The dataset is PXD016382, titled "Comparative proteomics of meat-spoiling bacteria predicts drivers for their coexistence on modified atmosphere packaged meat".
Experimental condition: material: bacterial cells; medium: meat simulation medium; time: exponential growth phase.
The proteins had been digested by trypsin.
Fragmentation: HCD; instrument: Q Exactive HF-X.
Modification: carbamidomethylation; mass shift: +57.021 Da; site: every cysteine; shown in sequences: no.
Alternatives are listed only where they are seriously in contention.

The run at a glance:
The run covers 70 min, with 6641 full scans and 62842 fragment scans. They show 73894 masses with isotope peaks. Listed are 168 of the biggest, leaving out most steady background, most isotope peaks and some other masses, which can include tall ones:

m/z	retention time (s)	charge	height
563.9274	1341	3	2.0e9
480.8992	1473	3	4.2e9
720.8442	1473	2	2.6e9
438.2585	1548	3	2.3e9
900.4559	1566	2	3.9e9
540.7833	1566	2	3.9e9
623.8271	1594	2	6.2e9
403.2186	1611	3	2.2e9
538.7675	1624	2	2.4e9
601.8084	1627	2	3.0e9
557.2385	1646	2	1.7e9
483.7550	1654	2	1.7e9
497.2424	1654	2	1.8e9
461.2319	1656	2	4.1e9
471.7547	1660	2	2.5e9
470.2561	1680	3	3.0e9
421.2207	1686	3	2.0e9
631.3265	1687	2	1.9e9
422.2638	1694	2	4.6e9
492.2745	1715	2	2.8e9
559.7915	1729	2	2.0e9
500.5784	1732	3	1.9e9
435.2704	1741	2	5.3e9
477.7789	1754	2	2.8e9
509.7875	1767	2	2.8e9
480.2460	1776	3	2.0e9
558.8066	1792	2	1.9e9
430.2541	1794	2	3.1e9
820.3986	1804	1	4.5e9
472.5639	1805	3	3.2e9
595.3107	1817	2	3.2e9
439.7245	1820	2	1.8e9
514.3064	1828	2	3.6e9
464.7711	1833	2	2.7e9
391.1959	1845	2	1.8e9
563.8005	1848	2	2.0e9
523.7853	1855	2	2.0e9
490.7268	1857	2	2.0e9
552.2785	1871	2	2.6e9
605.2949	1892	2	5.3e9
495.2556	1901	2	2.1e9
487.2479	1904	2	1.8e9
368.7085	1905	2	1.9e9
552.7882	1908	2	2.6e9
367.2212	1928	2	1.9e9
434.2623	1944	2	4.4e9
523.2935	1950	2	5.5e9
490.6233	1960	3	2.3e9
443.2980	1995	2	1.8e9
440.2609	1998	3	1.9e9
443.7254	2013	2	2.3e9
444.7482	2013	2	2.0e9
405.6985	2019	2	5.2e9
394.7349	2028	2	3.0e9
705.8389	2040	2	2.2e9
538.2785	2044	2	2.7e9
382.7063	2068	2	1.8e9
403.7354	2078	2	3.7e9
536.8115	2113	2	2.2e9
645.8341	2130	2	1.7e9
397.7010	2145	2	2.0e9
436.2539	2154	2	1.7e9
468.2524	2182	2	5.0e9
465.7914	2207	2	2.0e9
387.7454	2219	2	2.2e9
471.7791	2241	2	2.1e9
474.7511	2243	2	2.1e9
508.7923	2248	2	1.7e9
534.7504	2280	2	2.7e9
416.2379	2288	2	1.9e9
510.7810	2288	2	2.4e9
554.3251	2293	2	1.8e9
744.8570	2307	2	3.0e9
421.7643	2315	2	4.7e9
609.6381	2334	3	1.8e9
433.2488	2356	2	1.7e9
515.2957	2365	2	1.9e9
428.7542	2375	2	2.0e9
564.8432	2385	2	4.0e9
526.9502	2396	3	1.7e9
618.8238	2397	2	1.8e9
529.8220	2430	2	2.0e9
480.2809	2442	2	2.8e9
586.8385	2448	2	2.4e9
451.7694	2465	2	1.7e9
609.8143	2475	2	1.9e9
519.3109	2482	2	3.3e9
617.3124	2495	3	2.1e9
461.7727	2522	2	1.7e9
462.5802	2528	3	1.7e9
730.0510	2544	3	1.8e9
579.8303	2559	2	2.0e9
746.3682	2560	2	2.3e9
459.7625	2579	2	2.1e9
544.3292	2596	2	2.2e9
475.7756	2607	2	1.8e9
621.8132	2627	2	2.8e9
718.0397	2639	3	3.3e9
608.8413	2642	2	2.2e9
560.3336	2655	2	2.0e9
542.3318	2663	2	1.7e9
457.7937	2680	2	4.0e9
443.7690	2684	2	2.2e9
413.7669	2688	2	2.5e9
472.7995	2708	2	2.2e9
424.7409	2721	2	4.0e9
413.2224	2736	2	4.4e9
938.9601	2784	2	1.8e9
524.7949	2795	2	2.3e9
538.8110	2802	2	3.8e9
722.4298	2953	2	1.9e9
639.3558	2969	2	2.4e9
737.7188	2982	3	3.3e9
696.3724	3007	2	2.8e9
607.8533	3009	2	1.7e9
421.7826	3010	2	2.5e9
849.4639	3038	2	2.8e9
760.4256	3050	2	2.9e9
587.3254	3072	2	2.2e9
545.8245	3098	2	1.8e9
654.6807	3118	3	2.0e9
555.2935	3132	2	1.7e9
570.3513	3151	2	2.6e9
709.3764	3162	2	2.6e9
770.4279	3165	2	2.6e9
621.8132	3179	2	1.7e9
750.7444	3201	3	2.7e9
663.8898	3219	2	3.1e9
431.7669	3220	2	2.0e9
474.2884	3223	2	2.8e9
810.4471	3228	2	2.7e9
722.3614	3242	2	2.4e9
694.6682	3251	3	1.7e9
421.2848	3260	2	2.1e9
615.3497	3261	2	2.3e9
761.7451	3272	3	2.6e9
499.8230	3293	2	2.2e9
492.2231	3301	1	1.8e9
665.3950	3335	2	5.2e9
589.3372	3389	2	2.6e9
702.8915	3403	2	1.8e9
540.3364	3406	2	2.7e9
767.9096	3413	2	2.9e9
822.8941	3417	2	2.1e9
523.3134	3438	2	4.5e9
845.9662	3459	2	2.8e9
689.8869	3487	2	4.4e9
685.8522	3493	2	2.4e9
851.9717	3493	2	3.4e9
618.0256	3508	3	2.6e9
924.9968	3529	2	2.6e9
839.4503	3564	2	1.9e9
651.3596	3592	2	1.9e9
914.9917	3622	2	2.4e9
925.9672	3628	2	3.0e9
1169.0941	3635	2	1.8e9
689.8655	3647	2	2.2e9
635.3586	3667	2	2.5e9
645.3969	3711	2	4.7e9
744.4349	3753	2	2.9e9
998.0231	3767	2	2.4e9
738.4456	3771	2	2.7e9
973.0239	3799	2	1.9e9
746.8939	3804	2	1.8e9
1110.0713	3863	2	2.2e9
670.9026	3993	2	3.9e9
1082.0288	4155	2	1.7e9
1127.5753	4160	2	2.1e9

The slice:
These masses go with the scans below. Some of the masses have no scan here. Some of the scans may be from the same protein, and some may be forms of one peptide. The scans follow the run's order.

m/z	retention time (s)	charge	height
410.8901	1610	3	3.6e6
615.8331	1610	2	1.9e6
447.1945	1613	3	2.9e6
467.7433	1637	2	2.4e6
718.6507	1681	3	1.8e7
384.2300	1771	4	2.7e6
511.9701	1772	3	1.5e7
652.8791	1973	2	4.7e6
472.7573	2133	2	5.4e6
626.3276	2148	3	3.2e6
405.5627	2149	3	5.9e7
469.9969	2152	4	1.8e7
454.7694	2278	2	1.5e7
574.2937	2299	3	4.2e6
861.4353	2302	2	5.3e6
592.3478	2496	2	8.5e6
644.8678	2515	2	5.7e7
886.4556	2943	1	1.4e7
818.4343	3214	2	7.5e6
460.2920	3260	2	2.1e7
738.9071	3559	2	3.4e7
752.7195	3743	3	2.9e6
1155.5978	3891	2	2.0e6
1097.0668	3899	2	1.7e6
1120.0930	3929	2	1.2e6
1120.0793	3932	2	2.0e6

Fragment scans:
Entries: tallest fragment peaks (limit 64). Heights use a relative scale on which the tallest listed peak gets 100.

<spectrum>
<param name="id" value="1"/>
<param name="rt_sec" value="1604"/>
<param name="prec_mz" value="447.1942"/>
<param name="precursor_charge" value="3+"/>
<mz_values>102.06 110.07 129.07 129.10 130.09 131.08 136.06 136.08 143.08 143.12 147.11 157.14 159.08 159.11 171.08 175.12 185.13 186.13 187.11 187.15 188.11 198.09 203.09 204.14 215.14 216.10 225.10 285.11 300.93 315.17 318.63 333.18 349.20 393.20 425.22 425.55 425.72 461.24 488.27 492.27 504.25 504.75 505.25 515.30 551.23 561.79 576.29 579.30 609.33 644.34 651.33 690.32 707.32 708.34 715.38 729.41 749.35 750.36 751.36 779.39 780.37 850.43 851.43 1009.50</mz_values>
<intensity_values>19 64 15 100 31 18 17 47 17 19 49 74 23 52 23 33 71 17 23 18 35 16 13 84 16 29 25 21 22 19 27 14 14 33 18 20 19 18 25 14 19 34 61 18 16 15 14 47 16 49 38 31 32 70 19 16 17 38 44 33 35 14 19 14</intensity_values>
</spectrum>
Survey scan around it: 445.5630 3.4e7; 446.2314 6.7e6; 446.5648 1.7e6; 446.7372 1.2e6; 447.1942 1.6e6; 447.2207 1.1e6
Likeliest peptide: not identified

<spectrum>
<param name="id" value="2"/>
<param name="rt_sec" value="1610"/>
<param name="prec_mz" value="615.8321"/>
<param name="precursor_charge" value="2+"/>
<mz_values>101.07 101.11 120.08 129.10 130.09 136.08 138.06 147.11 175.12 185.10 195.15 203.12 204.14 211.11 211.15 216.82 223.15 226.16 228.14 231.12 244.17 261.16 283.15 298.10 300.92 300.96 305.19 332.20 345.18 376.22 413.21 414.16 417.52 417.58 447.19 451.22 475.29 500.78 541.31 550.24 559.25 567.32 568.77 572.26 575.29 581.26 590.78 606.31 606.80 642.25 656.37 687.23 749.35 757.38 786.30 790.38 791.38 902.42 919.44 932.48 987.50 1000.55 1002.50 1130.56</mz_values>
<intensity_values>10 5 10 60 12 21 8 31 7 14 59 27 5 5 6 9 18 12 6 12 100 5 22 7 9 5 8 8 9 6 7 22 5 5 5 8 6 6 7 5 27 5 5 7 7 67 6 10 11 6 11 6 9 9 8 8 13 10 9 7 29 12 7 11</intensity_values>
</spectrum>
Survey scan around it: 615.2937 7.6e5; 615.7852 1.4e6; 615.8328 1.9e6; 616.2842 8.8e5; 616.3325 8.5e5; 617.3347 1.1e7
Likeliest peptide: MVTDKPVTDPK
Confidence: 0.99
Identified fragments: {"147.11": "y1", "244.17": "y2", "656.37": "y6", "1000.55": "y9", "500.78": "y9^2", "231.12": "b2", "447.19": "b4", "575.29": "b5", "987.50": "b9", "129.10": "y1-18", "130.09": "y1-17", "226.16": "y2-18", "541.31": "y5-18", "203.12": "a2", "345.18": "int(TDK)", "413.21": "int(PVTD)", "101.11": "imm(K)"}

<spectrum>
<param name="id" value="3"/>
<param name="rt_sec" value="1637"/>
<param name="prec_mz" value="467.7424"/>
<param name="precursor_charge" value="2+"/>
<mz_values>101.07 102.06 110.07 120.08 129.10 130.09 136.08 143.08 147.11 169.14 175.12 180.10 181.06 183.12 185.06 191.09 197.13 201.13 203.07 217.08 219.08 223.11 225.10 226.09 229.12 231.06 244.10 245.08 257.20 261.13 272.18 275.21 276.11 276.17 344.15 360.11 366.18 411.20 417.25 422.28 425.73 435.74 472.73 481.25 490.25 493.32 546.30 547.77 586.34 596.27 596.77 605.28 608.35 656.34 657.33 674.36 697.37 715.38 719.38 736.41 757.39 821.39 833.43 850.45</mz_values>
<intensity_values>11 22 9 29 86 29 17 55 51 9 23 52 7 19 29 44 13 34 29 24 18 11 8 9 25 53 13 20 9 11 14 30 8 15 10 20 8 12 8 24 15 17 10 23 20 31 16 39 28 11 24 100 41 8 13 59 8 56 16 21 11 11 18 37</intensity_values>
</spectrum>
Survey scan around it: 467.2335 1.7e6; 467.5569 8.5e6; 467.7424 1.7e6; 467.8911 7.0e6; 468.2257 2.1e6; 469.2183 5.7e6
Likeliest peptide: LM[Oxidation]QEIER
Confidence: 0.90
Identified fragments: {"175.12": "y1", "417.25": "y3", "546.30": "y4", "674.36": "y5", "821.39": "y6", "411.20": "y6^2", "261.13": "b2", "656.34": "y5-18", "657.33": "y5-17", "757.39": "y6-64", "197.13": "b2-64", "435.74": "prec-64^2", "101.07": "imm(Q)", "102.06": "imm(E)"}

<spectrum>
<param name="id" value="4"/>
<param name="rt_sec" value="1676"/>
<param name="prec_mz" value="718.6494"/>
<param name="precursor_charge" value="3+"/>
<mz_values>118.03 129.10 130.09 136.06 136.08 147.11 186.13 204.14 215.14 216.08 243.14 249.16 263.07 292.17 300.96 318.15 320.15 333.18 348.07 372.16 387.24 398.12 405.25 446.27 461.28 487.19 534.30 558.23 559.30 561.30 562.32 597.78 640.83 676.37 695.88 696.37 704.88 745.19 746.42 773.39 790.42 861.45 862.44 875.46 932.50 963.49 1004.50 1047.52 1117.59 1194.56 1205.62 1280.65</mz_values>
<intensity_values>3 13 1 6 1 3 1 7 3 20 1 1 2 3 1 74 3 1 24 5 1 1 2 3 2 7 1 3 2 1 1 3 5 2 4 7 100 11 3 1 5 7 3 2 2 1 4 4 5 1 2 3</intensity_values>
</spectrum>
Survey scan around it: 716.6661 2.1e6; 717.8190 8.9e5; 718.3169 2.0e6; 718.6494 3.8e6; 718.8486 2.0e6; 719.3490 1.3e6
Likeliest peptide: none found

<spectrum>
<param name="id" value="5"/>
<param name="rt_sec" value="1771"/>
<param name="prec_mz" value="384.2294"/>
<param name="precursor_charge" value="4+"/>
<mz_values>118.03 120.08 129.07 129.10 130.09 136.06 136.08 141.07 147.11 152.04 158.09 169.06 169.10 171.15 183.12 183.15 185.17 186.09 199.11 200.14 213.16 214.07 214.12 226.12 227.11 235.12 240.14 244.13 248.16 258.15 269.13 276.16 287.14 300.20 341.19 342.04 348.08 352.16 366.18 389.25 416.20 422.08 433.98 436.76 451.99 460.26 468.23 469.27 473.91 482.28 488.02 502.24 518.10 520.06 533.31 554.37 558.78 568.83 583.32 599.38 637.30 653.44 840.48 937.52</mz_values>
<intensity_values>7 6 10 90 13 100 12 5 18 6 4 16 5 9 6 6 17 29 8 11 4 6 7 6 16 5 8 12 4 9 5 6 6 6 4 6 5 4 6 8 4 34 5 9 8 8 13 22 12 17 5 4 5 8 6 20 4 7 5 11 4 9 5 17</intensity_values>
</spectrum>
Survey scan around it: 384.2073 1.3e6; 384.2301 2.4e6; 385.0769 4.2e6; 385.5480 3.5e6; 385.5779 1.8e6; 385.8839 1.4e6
Likeliest peptide: GQVIAKPGSITPHTK
Confidence: 0.85
Alternatives: GQVLAKPGSITPHTK, probability 0.15
These differ only by I and L, which have the same mass.
Identified fragments for the first candidate: {"147.11": "y1", "248.16": "y2", "482.28": "y4", "583.32": "y5", "840.48": "y8", "937.52": "y9", "469.27": "y9^2", "533.31": "y10^2", "568.83": "y11^2", "186.09": "b2", "129.10": "y1-18", "130.09": "y1-17", "460.26": "y9-18^2", "169.06": "b2-17", "158.09": "a2", "240.14": "int(GSI-18)", "258.15": "int(GSI)"}

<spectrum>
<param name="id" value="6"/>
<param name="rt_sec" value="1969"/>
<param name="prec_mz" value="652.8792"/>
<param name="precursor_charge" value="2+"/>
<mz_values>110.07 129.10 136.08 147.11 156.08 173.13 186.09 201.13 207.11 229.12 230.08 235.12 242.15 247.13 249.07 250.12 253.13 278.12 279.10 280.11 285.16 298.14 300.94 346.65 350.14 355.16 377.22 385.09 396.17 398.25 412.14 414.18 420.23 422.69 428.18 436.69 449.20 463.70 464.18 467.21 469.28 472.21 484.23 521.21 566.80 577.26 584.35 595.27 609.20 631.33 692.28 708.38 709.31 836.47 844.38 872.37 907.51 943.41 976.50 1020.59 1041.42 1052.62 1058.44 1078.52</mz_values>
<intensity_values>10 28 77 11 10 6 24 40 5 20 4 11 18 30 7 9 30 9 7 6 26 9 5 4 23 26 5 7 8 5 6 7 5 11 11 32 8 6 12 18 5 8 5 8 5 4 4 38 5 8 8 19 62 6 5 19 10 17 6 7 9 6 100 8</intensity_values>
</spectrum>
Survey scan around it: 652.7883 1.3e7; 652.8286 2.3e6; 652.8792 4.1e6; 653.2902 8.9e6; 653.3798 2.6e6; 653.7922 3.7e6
Against scan 5, this peptide measures about 229.14 Da lighter. Shared peaks include scan 5's b2. Shifted by that mass: that scan's y4 to 253.13 (y2 here), y9 to 708.38 (y7 here).
Likeliest peptide: GQVIAKPGSITPH
Confidence: 0.80
Alternatives: GQVLAKPGSITPH, probability 0.15
These differ only by I and L, which have the same mass.
Identified fragments for the first candidate: {"156.08": "y1", "253.13": "y2", "708.38": "y7", "836.47": "y8", "907.51": "y9", "1020.59": "y10", "186.09": "b2", "285.16": "b3", "398.25": "b4", "469.28": "b5", "1052.62": "b11", "235.12": "y2-18", "110.07": "imm(H)"}

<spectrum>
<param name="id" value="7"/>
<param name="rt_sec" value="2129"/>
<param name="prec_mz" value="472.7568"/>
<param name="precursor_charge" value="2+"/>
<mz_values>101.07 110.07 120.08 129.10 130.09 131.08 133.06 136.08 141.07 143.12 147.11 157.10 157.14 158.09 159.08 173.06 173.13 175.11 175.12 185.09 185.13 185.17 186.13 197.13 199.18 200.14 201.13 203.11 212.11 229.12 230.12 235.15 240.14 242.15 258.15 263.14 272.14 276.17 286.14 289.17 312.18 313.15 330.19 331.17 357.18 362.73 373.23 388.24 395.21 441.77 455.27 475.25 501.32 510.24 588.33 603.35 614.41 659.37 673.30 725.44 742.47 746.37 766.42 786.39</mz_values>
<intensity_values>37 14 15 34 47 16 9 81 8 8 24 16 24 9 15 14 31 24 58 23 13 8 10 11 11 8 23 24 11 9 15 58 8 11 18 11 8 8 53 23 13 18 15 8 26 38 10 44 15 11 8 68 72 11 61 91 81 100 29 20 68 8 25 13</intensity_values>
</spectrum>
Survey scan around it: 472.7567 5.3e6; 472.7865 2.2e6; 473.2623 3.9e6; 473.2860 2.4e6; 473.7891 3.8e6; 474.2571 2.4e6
Likeliest peptide: DGLAIYHR
Confidence: 0.99
Identified fragments: {"175.12": "y1", "312.18": "y2", "475.25": "y3", "588.33": "y4", "659.37": "y5", "330.19": "y5^2", "173.06": "b2", "286.14": "b3", "357.18": "b4", "158.09": "y1-17", "258.15": "a3", "242.15": "int(GLA)", "110.07": "imm(H)", "136.08": "imm(Y)"}

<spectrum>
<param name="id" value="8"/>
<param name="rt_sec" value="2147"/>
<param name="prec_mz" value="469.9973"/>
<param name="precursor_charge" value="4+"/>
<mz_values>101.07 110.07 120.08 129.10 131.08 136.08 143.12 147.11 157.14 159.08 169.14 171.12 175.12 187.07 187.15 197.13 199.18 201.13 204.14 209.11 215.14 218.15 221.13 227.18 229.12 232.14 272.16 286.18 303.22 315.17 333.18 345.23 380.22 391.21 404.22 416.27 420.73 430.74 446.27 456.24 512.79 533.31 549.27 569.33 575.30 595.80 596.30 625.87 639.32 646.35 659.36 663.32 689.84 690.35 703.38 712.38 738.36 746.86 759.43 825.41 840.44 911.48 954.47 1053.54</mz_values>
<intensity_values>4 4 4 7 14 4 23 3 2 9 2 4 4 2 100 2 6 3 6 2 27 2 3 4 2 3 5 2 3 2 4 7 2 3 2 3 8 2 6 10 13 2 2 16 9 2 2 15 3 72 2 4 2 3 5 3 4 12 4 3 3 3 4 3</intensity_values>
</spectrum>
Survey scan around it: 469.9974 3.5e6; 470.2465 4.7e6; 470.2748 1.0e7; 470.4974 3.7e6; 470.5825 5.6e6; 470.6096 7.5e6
Likeliest peptide: GITINTSHVEYETEKR
Confidence: 0.99
Identified fragments: {"175.12": "y1", "303.22": "y2", "533.31": "y4", "825.41": "y6", "954.47": "y7", "1053.54": "y8", "595.80": "y9^2", "639.32": "y10^2", "689.84": "y11^2", "746.86": "y12^2", "171.12": "b2", "272.16": "b3", "738.36": "y12-17^2", "143.12": "a2", "110.07": "imm(H)", "136.08": "imm(Y)", "596.30": "y9^2 iso1", "690.35": "y11^2 iso1"}
Probable second peptide in the scan: SALLIAHKDDIGR (3+, m/z 470.27): b2 159.08, y2 232.14, y3 345.23, y6 703.38, y7 840.44, y8 911.48

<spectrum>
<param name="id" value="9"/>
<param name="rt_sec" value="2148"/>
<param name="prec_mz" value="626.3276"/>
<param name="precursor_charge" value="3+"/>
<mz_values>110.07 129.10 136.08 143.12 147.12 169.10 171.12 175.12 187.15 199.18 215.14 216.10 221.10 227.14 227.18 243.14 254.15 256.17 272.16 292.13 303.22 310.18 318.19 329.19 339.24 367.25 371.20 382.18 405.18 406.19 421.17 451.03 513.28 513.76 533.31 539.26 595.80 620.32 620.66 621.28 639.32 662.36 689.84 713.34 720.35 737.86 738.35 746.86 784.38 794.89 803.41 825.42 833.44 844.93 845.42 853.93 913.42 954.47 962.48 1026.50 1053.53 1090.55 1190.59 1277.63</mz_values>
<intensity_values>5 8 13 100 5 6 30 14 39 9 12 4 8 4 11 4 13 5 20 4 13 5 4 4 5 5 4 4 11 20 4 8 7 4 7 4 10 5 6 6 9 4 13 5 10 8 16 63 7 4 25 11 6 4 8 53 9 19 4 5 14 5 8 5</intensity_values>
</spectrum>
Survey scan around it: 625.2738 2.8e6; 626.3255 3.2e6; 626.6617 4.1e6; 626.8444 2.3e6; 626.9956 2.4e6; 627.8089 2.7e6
Same neutral mass as scan 8, in a different charge state and at about the same time. Recurring here: that scan's y4, y6, y7, y8, y9^2, y10^2, y11^2 and y12^2.
Likeliest peptide: GITINTSHVEYETEKR
Confidence: 0.99
Identified fragments: {"175.12": "y1", "303.22": "y2", "533.31": "y4", "662.36": "y5", "825.42": "y6", "954.47": "y7", "1053.53": "y8", "1190.59": "y9", "595.80": "y9^2", "1277.63": "y10", "639.32": "y10^2", "689.84": "y11^2", "746.86": "y12^2", "803.41": "y13^2", "853.93": "y14^2", "171.12": "b2", "272.16": "b3", "737.86": "y12-18^2", "738.35": "y12-17^2", "794.89": "y13-17^2", "844.93": "y14-18^2", "845.42": "y14-17^2", "254.15": "b3-18", "143.12": "a2", "620.32": "prec-18^3", "620.66": "prec-17^3", "187.15": "int(IT-28)", "215.14": "int(IT)", "216.10": "int(NT)", "329.19": "int(TIN)", "110.07": "imm(H)", "136.08": "imm(Y)"}

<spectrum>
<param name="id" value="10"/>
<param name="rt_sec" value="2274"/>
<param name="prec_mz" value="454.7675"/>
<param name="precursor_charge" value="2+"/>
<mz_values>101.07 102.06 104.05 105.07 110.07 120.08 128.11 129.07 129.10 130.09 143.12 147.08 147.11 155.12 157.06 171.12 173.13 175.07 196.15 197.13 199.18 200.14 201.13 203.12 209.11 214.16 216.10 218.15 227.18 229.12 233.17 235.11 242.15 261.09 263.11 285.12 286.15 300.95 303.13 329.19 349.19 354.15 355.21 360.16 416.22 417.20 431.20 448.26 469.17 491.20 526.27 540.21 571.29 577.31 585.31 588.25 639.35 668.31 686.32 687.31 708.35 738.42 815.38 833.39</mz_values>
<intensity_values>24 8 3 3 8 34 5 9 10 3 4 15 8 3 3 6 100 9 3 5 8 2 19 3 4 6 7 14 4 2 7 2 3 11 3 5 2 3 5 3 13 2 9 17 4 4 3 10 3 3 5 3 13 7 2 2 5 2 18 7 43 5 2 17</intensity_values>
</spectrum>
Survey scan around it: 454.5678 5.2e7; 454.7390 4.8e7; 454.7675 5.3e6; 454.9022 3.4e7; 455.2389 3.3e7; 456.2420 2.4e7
Likeliest peptide: VAVLSTYR
Confidence: 0.90
Identified fragments: {"526.27": "y4", "639.35": "y5", "738.42": "y6", "171.12": "b2", "143.12": "a2"}

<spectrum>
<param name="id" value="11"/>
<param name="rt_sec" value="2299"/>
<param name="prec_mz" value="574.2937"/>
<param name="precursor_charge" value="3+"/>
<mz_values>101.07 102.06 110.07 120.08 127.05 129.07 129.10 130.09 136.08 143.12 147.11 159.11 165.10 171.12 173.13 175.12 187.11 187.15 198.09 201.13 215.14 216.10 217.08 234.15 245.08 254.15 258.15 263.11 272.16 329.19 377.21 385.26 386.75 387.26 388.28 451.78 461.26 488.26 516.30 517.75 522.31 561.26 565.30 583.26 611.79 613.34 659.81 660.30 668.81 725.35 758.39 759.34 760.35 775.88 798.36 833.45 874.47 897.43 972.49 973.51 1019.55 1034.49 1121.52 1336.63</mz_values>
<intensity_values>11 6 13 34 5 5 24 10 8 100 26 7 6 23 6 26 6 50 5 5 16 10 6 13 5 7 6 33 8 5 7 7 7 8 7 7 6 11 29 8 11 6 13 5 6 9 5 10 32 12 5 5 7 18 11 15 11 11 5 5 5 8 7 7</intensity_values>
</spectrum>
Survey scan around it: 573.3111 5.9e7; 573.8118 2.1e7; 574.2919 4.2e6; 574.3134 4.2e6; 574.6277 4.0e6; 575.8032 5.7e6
Compared with scan 8, the neutral mass is about 156.10 Da lighter. The peaks in common include that scan's b2 and b3. Moved by the same mass, divided by the ion's charge: that scan's y2 to 147.11 (y1 here), y4 to 377.21 (y3 here), y7 to 798.36 (y6 here), y8 to 897.43 (y7 here), y9^2 to 517.75 (y8^2 here).
Likeliest peptide: GITINTSHVEYETEK
Confidence: 0.99
Identified fragments: {"147.11": "y1", "377.21": "y3", "798.36": "y6", "897.43": "y7", "1034.49": "y8", "517.75": "y8^2", "1121.52": "y9", "561.26": "y9^2", "611.79": "y10^2", "1336.63": "y11", "668.81": "y11^2", "725.35": "y12^2", "775.88": "y13^2", "171.12": "b2", "272.16": "b3", "129.10": "y1-18", "130.09": "y1-17", "258.15": "y2-18", "659.81": "y11-18^2", "660.30": "y11-17^2", "254.15": "b3-18", "143.12": "a2", "187.15": "int(IT-28)", "198.09": "int(NT-18)", "215.14": "int(IT)", "216.10": "int(NT)", "329.19": "int(TIN)", "102.06": "imm(E)", "110.07": "imm(H)", "136.08": "imm(Y)"}

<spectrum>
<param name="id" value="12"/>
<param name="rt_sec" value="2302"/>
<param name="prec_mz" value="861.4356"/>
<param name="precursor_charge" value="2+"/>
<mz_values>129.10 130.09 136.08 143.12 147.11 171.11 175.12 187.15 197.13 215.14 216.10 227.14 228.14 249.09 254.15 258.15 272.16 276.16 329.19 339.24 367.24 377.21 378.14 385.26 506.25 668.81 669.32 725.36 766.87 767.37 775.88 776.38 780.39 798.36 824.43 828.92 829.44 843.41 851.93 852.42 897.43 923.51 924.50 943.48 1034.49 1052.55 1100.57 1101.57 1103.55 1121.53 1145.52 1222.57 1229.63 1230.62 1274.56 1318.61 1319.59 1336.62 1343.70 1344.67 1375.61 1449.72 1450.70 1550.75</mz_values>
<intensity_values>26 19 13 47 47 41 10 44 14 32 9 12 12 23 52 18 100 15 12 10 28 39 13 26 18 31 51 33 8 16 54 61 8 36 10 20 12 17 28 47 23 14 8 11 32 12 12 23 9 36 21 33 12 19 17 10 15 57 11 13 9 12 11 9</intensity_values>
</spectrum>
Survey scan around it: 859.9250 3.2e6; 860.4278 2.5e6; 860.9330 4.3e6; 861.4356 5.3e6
Likeliest peptide: GITINTSHVEYETEK via the M+1 peak
Confidence: 0.99
Identified fragments: {"147.11": "y1", "276.16": "y2", "377.21": "y3", "506.25": "y4", "669.32": "y5", "798.36": "y6", "897.43": "y7", "1034.49": "y8", "1121.53": "y9", "1222.57": "y10", "1336.62": "y11", "668.81": "y11^2", "725.36": "y12^2", "1550.75": "y13", "775.88": "y13^2", "171.11": "b2", "272.16": "b3", "824.43": "b8", "923.51": "b9", "1052.55": "b10", "1344.67": "b12", "129.10": "y1-18", "130.09": "y1-17", "258.15": "y2-18", "1318.61": "y11-18", "1319.59": "y11-17", "766.87": "y13-18^2", "767.37": "y13-17^2", "254.15": "b3-18", "367.24": "b4-18", "143.12": "a2", "851.93": "prec-18^2", "852.42": "prec-17^2", "187.15": "int(IT-28)", "197.13": "int(IT-18)", "215.14": "int(IT)", "216.10": "int(NT)", "228.14": "int(IN)", "329.19": "int(TIN)", "136.08": "imm(Y)", "776.38": "y13^2 iso1"}

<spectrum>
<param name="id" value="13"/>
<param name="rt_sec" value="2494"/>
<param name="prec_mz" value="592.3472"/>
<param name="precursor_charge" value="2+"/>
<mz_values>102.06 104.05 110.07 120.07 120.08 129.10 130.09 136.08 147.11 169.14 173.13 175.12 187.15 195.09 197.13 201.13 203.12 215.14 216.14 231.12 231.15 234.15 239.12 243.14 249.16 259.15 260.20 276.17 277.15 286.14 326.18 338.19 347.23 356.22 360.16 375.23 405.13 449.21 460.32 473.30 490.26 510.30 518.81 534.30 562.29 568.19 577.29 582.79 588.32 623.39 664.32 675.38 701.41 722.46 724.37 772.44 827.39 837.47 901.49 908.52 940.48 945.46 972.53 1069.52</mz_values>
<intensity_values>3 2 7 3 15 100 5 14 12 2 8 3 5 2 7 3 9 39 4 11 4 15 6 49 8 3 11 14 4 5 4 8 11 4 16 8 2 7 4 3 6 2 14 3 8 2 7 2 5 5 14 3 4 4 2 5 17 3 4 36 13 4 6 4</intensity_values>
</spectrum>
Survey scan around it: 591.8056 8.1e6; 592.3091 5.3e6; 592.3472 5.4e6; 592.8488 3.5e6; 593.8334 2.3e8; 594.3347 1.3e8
Likeliest peptide: FKGEVYILSK
Confidence: 0.99
Identified fragments: {"147.11": "y1", "234.15": "y2", "347.23": "y3", "460.32": "y4", "623.39": "y5", "722.46": "y6", "908.52": "y8", "518.81": "y9^2", "276.17": "b2", "724.37": "b6", "837.47": "b7", "129.10": "y1-18", "130.09": "y1-17", "216.14": "y2-18", "510.30": "y9-17^2", "259.15": "b2-17", "286.14": "int(GEV)", "449.21": "int(GEVY)", "102.06": "imm(E)", "120.08": "imm(F)", "136.08": "imm(Y)"}

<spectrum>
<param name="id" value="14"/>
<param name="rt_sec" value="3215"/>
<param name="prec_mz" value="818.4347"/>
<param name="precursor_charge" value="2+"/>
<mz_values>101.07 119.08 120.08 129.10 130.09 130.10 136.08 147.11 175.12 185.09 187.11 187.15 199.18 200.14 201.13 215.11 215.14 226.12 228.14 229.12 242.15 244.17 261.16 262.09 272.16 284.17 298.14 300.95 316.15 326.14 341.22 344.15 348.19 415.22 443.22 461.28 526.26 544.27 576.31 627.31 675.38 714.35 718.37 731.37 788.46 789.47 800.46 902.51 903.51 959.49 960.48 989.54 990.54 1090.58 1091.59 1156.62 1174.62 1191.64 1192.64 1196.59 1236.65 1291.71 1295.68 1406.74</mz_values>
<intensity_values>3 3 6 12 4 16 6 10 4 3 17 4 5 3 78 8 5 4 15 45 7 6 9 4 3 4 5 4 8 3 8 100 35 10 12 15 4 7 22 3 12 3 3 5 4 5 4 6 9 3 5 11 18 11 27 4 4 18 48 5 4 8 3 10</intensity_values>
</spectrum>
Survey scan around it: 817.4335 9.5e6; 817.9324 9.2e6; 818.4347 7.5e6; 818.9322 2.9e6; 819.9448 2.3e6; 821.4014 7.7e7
Likeliest peptide: none found

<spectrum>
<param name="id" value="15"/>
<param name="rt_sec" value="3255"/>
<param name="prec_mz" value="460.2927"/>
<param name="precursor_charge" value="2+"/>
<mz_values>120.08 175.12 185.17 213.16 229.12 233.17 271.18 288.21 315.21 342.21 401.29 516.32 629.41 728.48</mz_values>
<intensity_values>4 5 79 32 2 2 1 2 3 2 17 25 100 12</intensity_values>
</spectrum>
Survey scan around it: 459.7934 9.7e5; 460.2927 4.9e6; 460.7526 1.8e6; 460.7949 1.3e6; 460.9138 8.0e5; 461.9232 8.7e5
Likeliest peptide: not identified

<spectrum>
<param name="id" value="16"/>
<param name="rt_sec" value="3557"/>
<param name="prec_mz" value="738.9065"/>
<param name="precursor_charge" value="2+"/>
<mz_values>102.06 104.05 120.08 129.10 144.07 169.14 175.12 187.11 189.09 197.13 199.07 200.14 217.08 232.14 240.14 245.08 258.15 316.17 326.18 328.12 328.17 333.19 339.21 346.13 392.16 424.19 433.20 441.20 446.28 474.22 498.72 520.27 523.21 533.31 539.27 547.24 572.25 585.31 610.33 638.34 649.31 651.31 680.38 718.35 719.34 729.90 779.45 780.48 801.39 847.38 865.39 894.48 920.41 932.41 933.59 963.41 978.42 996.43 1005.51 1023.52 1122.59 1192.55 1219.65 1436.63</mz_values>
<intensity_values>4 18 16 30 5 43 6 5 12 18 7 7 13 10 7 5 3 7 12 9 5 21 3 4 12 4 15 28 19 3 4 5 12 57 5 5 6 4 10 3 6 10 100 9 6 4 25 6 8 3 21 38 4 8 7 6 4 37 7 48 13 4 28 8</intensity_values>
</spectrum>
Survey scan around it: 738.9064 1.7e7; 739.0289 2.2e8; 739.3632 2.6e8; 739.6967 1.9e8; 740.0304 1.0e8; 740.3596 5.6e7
Likeliest peptide: QVGVNDLIVFMNK
Confidence: 0.40
Identified fragments: {"539.27": "y4", "638.34": "y5", "200.14": "a2", "729.90": "prec-18^2", "104.05": "imm(M)", "120.08": "imm(F)"}

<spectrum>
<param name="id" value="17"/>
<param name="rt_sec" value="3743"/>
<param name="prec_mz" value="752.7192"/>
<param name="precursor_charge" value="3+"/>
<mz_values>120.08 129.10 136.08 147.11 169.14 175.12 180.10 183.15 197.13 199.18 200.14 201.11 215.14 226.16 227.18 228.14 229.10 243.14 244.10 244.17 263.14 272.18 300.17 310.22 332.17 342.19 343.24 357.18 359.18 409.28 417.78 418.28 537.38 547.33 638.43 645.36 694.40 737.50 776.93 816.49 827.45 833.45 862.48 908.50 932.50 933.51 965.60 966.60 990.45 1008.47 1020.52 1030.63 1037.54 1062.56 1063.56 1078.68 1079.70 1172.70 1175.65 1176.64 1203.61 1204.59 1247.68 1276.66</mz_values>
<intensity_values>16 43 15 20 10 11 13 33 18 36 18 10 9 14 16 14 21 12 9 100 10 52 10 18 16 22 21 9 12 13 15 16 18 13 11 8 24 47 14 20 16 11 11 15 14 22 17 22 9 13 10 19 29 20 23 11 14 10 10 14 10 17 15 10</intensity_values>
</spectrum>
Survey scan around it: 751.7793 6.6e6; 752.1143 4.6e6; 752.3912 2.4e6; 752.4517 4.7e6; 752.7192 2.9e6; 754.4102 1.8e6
Likeliest peptide: EMDKPFLM[Oxidation]PIEDVFTITGR via the M+1 peak
Confidence: 0.60
Alternatives: EM[Oxidation]DKPFLMPIEDVFTITGR via the M+1 peak, probability 0.30
Localization is not certain.
Identified fragments for the first candidate: {"175.12": "y1", "547.33": "y5", "694.40": "y6", "908.50": "y8", "1037.54": "y9", "1247.68": "y11", "1008.47": "b8", "1020.52": "y9-17", "244.10": "b4-17^2", "990.45": "b8-18", "120.08": "imm(F)"}

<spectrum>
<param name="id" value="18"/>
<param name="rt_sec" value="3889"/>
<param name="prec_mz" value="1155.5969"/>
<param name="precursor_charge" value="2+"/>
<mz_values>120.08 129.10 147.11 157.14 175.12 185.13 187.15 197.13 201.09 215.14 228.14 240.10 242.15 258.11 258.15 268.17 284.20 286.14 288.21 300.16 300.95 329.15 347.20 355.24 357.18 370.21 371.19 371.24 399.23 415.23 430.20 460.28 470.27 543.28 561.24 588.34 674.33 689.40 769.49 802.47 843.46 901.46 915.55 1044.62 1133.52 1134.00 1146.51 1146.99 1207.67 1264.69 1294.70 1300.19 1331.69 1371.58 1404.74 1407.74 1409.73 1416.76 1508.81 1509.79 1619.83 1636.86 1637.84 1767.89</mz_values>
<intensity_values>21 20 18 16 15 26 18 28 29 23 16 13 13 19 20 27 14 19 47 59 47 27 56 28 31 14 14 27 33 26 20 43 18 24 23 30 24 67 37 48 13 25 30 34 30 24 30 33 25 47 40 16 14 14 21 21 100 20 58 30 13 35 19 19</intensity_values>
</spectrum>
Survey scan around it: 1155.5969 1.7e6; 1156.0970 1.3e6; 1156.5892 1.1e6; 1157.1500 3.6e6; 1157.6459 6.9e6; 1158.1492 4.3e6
Likeliest peptide: ITAEQMQVDSYEILTQIAEK
Confidence: 0.99
Identified fragments: {"147.11": "y1", "347.20": "y3", "460.28": "y4", "588.34": "y5", "689.40": "y6", "802.47": "y7", "915.55": "y8", "1044.62": "y9", "1207.67": "y10", "1294.70": "y11", "1409.73": "y12", "1508.81": "y13", "1636.86": "y14", "1767.89": "y15", "215.14": "b2", "415.23": "b4", "543.28": "b5", "674.33": "b6", "901.46": "b8", "129.10": "y1-18", "258.15": "y2-18", "1619.83": "y14-17", "197.13": "b2-18", "268.17": "b3-18", "187.15": "a2", "157.14": "int(IA-28)", "185.13": "int(IA)", "201.09": "int(AE)", "228.14": "int(QV)", "240.10": "int(EQ-18)", "242.15": "int(QI)", "258.11": "int(EQ)", "329.15": "int(AEQ)", "430.20": "int(TAEQ)"}

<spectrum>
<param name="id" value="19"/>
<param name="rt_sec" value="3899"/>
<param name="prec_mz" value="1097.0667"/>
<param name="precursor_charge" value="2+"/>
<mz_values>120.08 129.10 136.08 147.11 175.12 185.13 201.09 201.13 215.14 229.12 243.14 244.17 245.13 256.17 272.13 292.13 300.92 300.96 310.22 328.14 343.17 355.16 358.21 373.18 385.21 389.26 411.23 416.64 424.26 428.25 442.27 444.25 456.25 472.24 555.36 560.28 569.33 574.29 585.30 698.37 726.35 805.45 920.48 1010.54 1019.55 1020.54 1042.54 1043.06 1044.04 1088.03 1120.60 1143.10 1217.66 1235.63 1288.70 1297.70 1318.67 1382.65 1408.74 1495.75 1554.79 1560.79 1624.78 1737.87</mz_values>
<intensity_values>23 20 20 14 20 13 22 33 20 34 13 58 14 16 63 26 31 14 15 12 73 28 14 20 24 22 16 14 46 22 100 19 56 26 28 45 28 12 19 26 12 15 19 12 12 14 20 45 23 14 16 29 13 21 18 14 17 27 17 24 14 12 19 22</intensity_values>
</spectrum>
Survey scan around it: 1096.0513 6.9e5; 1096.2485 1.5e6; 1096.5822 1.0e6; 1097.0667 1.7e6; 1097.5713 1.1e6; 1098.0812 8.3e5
Likeliest peptide: AEAAILELM[Oxidation]DTVDSYIPTPK
Confidence: 0.99
Identified fragments: {"147.11": "y1", "244.17": "y2", "442.27": "y4", "555.36": "y5", "805.45": "y7", "920.48": "y8", "1019.55": "y9", "1120.60": "y10", "1235.63": "y11", "1382.65": "y12", "1495.75": "y13", "1624.78": "y14", "1737.87": "y15", "201.09": "b2", "272.13": "b3", "343.17": "b4", "456.25": "b5", "569.33": "b6", "698.37": "b7", "129.10": "y1-18", "424.26": "y4-18", "1318.67": "y12-64", "1560.79": "y14-64", "428.25": "a5", "185.13": "int(AI)", "201.13": "int(TV)", "215.14": "int(LE-28)", "243.14": "int(LE)", "256.17": "int(AAI)", "385.21": "int(EAAI)", "136.08": "imm(Y)"}

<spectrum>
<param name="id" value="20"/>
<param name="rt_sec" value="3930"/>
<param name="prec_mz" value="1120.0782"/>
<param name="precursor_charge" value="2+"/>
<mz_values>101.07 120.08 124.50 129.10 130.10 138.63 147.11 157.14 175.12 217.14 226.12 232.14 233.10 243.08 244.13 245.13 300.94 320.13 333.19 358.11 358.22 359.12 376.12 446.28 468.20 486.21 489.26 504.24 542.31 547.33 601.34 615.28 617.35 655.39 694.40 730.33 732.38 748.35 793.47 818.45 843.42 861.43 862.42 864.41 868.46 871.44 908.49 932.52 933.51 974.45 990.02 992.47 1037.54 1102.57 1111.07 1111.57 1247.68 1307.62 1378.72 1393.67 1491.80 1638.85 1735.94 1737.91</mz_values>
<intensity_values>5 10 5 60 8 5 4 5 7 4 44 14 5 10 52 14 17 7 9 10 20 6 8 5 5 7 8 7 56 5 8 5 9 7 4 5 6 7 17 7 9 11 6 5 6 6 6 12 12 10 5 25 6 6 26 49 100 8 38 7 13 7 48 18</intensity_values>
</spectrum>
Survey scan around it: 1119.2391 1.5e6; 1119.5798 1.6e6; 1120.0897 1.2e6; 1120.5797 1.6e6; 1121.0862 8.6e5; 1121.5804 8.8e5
Likeliest peptide: EMDKPFLMPIEDVFTITGR
Confidence: 0.99
Identified fragments: {"175.12": "y1", "232.14": "y2", "333.19": "y3", "446.28": "y4", "547.33": "y5", "694.40": "y6", "793.47": "y7", "908.49": "y8", "1037.54": "y9", "1247.68": "y11", "1378.72": "y12", "1491.80": "y13", "1638.85": "y14", "1735.94": "y15", "868.46": "y15^2", "932.52": "y16^2", "990.02": "y17^2", "376.12": "b3", "748.35": "b6", "861.43": "b7", "992.47": "b8", "243.08": "b2-18", "358.11": "b3-18", "486.21": "b4-18", "730.33": "b6-18", "843.42": "b7-18", "974.45": "b8-18", "233.10": "a2", "1111.07": "prec-18^2", "1111.57": "prec-17^2", "217.14": "int(PF-28)", "244.13": "int(DK)", "245.13": "int(PF)", "358.22": "int(PFL)", "489.26": "int(PFLM)", "120.08": "imm(F)"}

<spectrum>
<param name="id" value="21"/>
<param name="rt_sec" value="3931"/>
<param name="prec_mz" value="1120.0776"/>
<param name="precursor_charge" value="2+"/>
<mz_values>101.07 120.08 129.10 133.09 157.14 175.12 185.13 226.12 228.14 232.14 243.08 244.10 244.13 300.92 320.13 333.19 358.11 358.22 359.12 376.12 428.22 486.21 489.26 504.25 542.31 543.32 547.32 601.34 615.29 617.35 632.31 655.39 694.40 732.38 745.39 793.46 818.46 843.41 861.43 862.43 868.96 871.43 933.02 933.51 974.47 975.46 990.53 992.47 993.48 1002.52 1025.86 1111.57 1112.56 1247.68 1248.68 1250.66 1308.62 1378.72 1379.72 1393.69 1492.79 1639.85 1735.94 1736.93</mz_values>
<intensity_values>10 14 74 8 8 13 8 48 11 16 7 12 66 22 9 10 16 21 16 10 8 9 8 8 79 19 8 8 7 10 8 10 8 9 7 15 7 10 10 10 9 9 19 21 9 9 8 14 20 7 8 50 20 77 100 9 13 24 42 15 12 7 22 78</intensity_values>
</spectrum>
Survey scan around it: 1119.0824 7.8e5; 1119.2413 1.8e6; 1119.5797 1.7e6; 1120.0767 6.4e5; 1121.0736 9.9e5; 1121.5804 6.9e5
Same precursor as scan 20 and at about the same time. Shared peaks include scan 20's y1, y2, y3, y5, y6, y7, y11 and y12.
Likeliest peptide: EMDKPFLMPIEDVFTITGR
Confidence: 0.99
Identified fragments: {"175.12": "y1", "232.14": "y2", "333.19": "y3", "547.32": "y5", "694.40": "y6", "793.46": "y7", "1247.68": "y11", "1378.72": "y12", "376.12": "b3", "861.43": "b7", "992.47": "b8", "243.08": "b2-18", "358.11": "b3-18", "486.21": "b4-18", "843.41": "b7-18", "974.47": "b8-18", "358.22": "int(PFL)", "489.26": "int(PFLM)", "120.08": "imm(F)", "862.43": "b7 iso1", "1248.68": "y11 iso1"}

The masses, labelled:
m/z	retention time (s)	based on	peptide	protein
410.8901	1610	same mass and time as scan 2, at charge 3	MVTDKPVTDPK	gntK
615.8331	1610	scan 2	MVTDKPVTDPK	gntK
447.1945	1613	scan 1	unknown	-
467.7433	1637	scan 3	LM[Oxidation]QEIER	GNAT family N-acetyltransferase (A0AAW9JPX6)
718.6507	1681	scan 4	unknown	-
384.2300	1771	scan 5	GQVIAKPGSITPHTK	tuf
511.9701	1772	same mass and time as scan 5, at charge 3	GQVIAKPGSITPHTK	tuf
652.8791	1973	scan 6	GQVIAKPGSITPH (I or L uncertain)	tuf
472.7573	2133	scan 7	DGLAIYHR	gntK
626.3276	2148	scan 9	GITINTSHVEYETEKR	tuf
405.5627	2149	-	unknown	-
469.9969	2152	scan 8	GITINTSHVEYETEKR	tuf
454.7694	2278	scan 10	VAVLSTYR	GNAT family N-acetyltransferase (A0AAW9JPX6)
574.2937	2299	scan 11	GITINTSHVEYETEK	tuf
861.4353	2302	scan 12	GITINTSHVEYETEK via the M+1 peak	tuf
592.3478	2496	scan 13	FKGEVYILSK	tuf
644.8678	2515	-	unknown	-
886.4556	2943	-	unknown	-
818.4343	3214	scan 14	unknown	-
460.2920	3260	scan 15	unknown	-
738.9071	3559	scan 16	QVGVNDLIVFMNK (only a guess)	tuf, if the peptide is right
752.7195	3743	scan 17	EMDKPFLM[Oxidation]PIEDVFTITGR via the M+1 peak (site uncertain)	tuf
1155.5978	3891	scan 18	ITAEQMQVDSYEILTQIAEK	gntK
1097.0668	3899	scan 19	AEAAILELM[Oxidation]DTVDSYIPTPK	tuf
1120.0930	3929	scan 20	EMDKPFLMPIEDVFTITGR	tuf
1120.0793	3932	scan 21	EMDKPFLMPIEDVFTITGR	tuf

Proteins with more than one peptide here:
- Scans 2, 7 and 18: 3 peptides of Gluconokinase (gntK, A0AAW9K2P6). These scans cover residues 118-125, 269-279 and 318-337 of its 512 residues.
- Scans 3 and 10: 2 peptides of GNAT family N-acetyltransferase (RAK27_07520, A0AAW9JPX6). These scans cover residues 74-81 and 89-95 of its 144 residues.
- Scans 5, 6, 8, 9, 11, 12, 13, 17, 19, 20 and 21: 7 peptides of Elongation factor Tu (tuf, A0AAW9K4R7). These scans cover residues 60-75, 185-204, 206-224 and 291-315 of its 395 residues. Scan 16 may belong here too.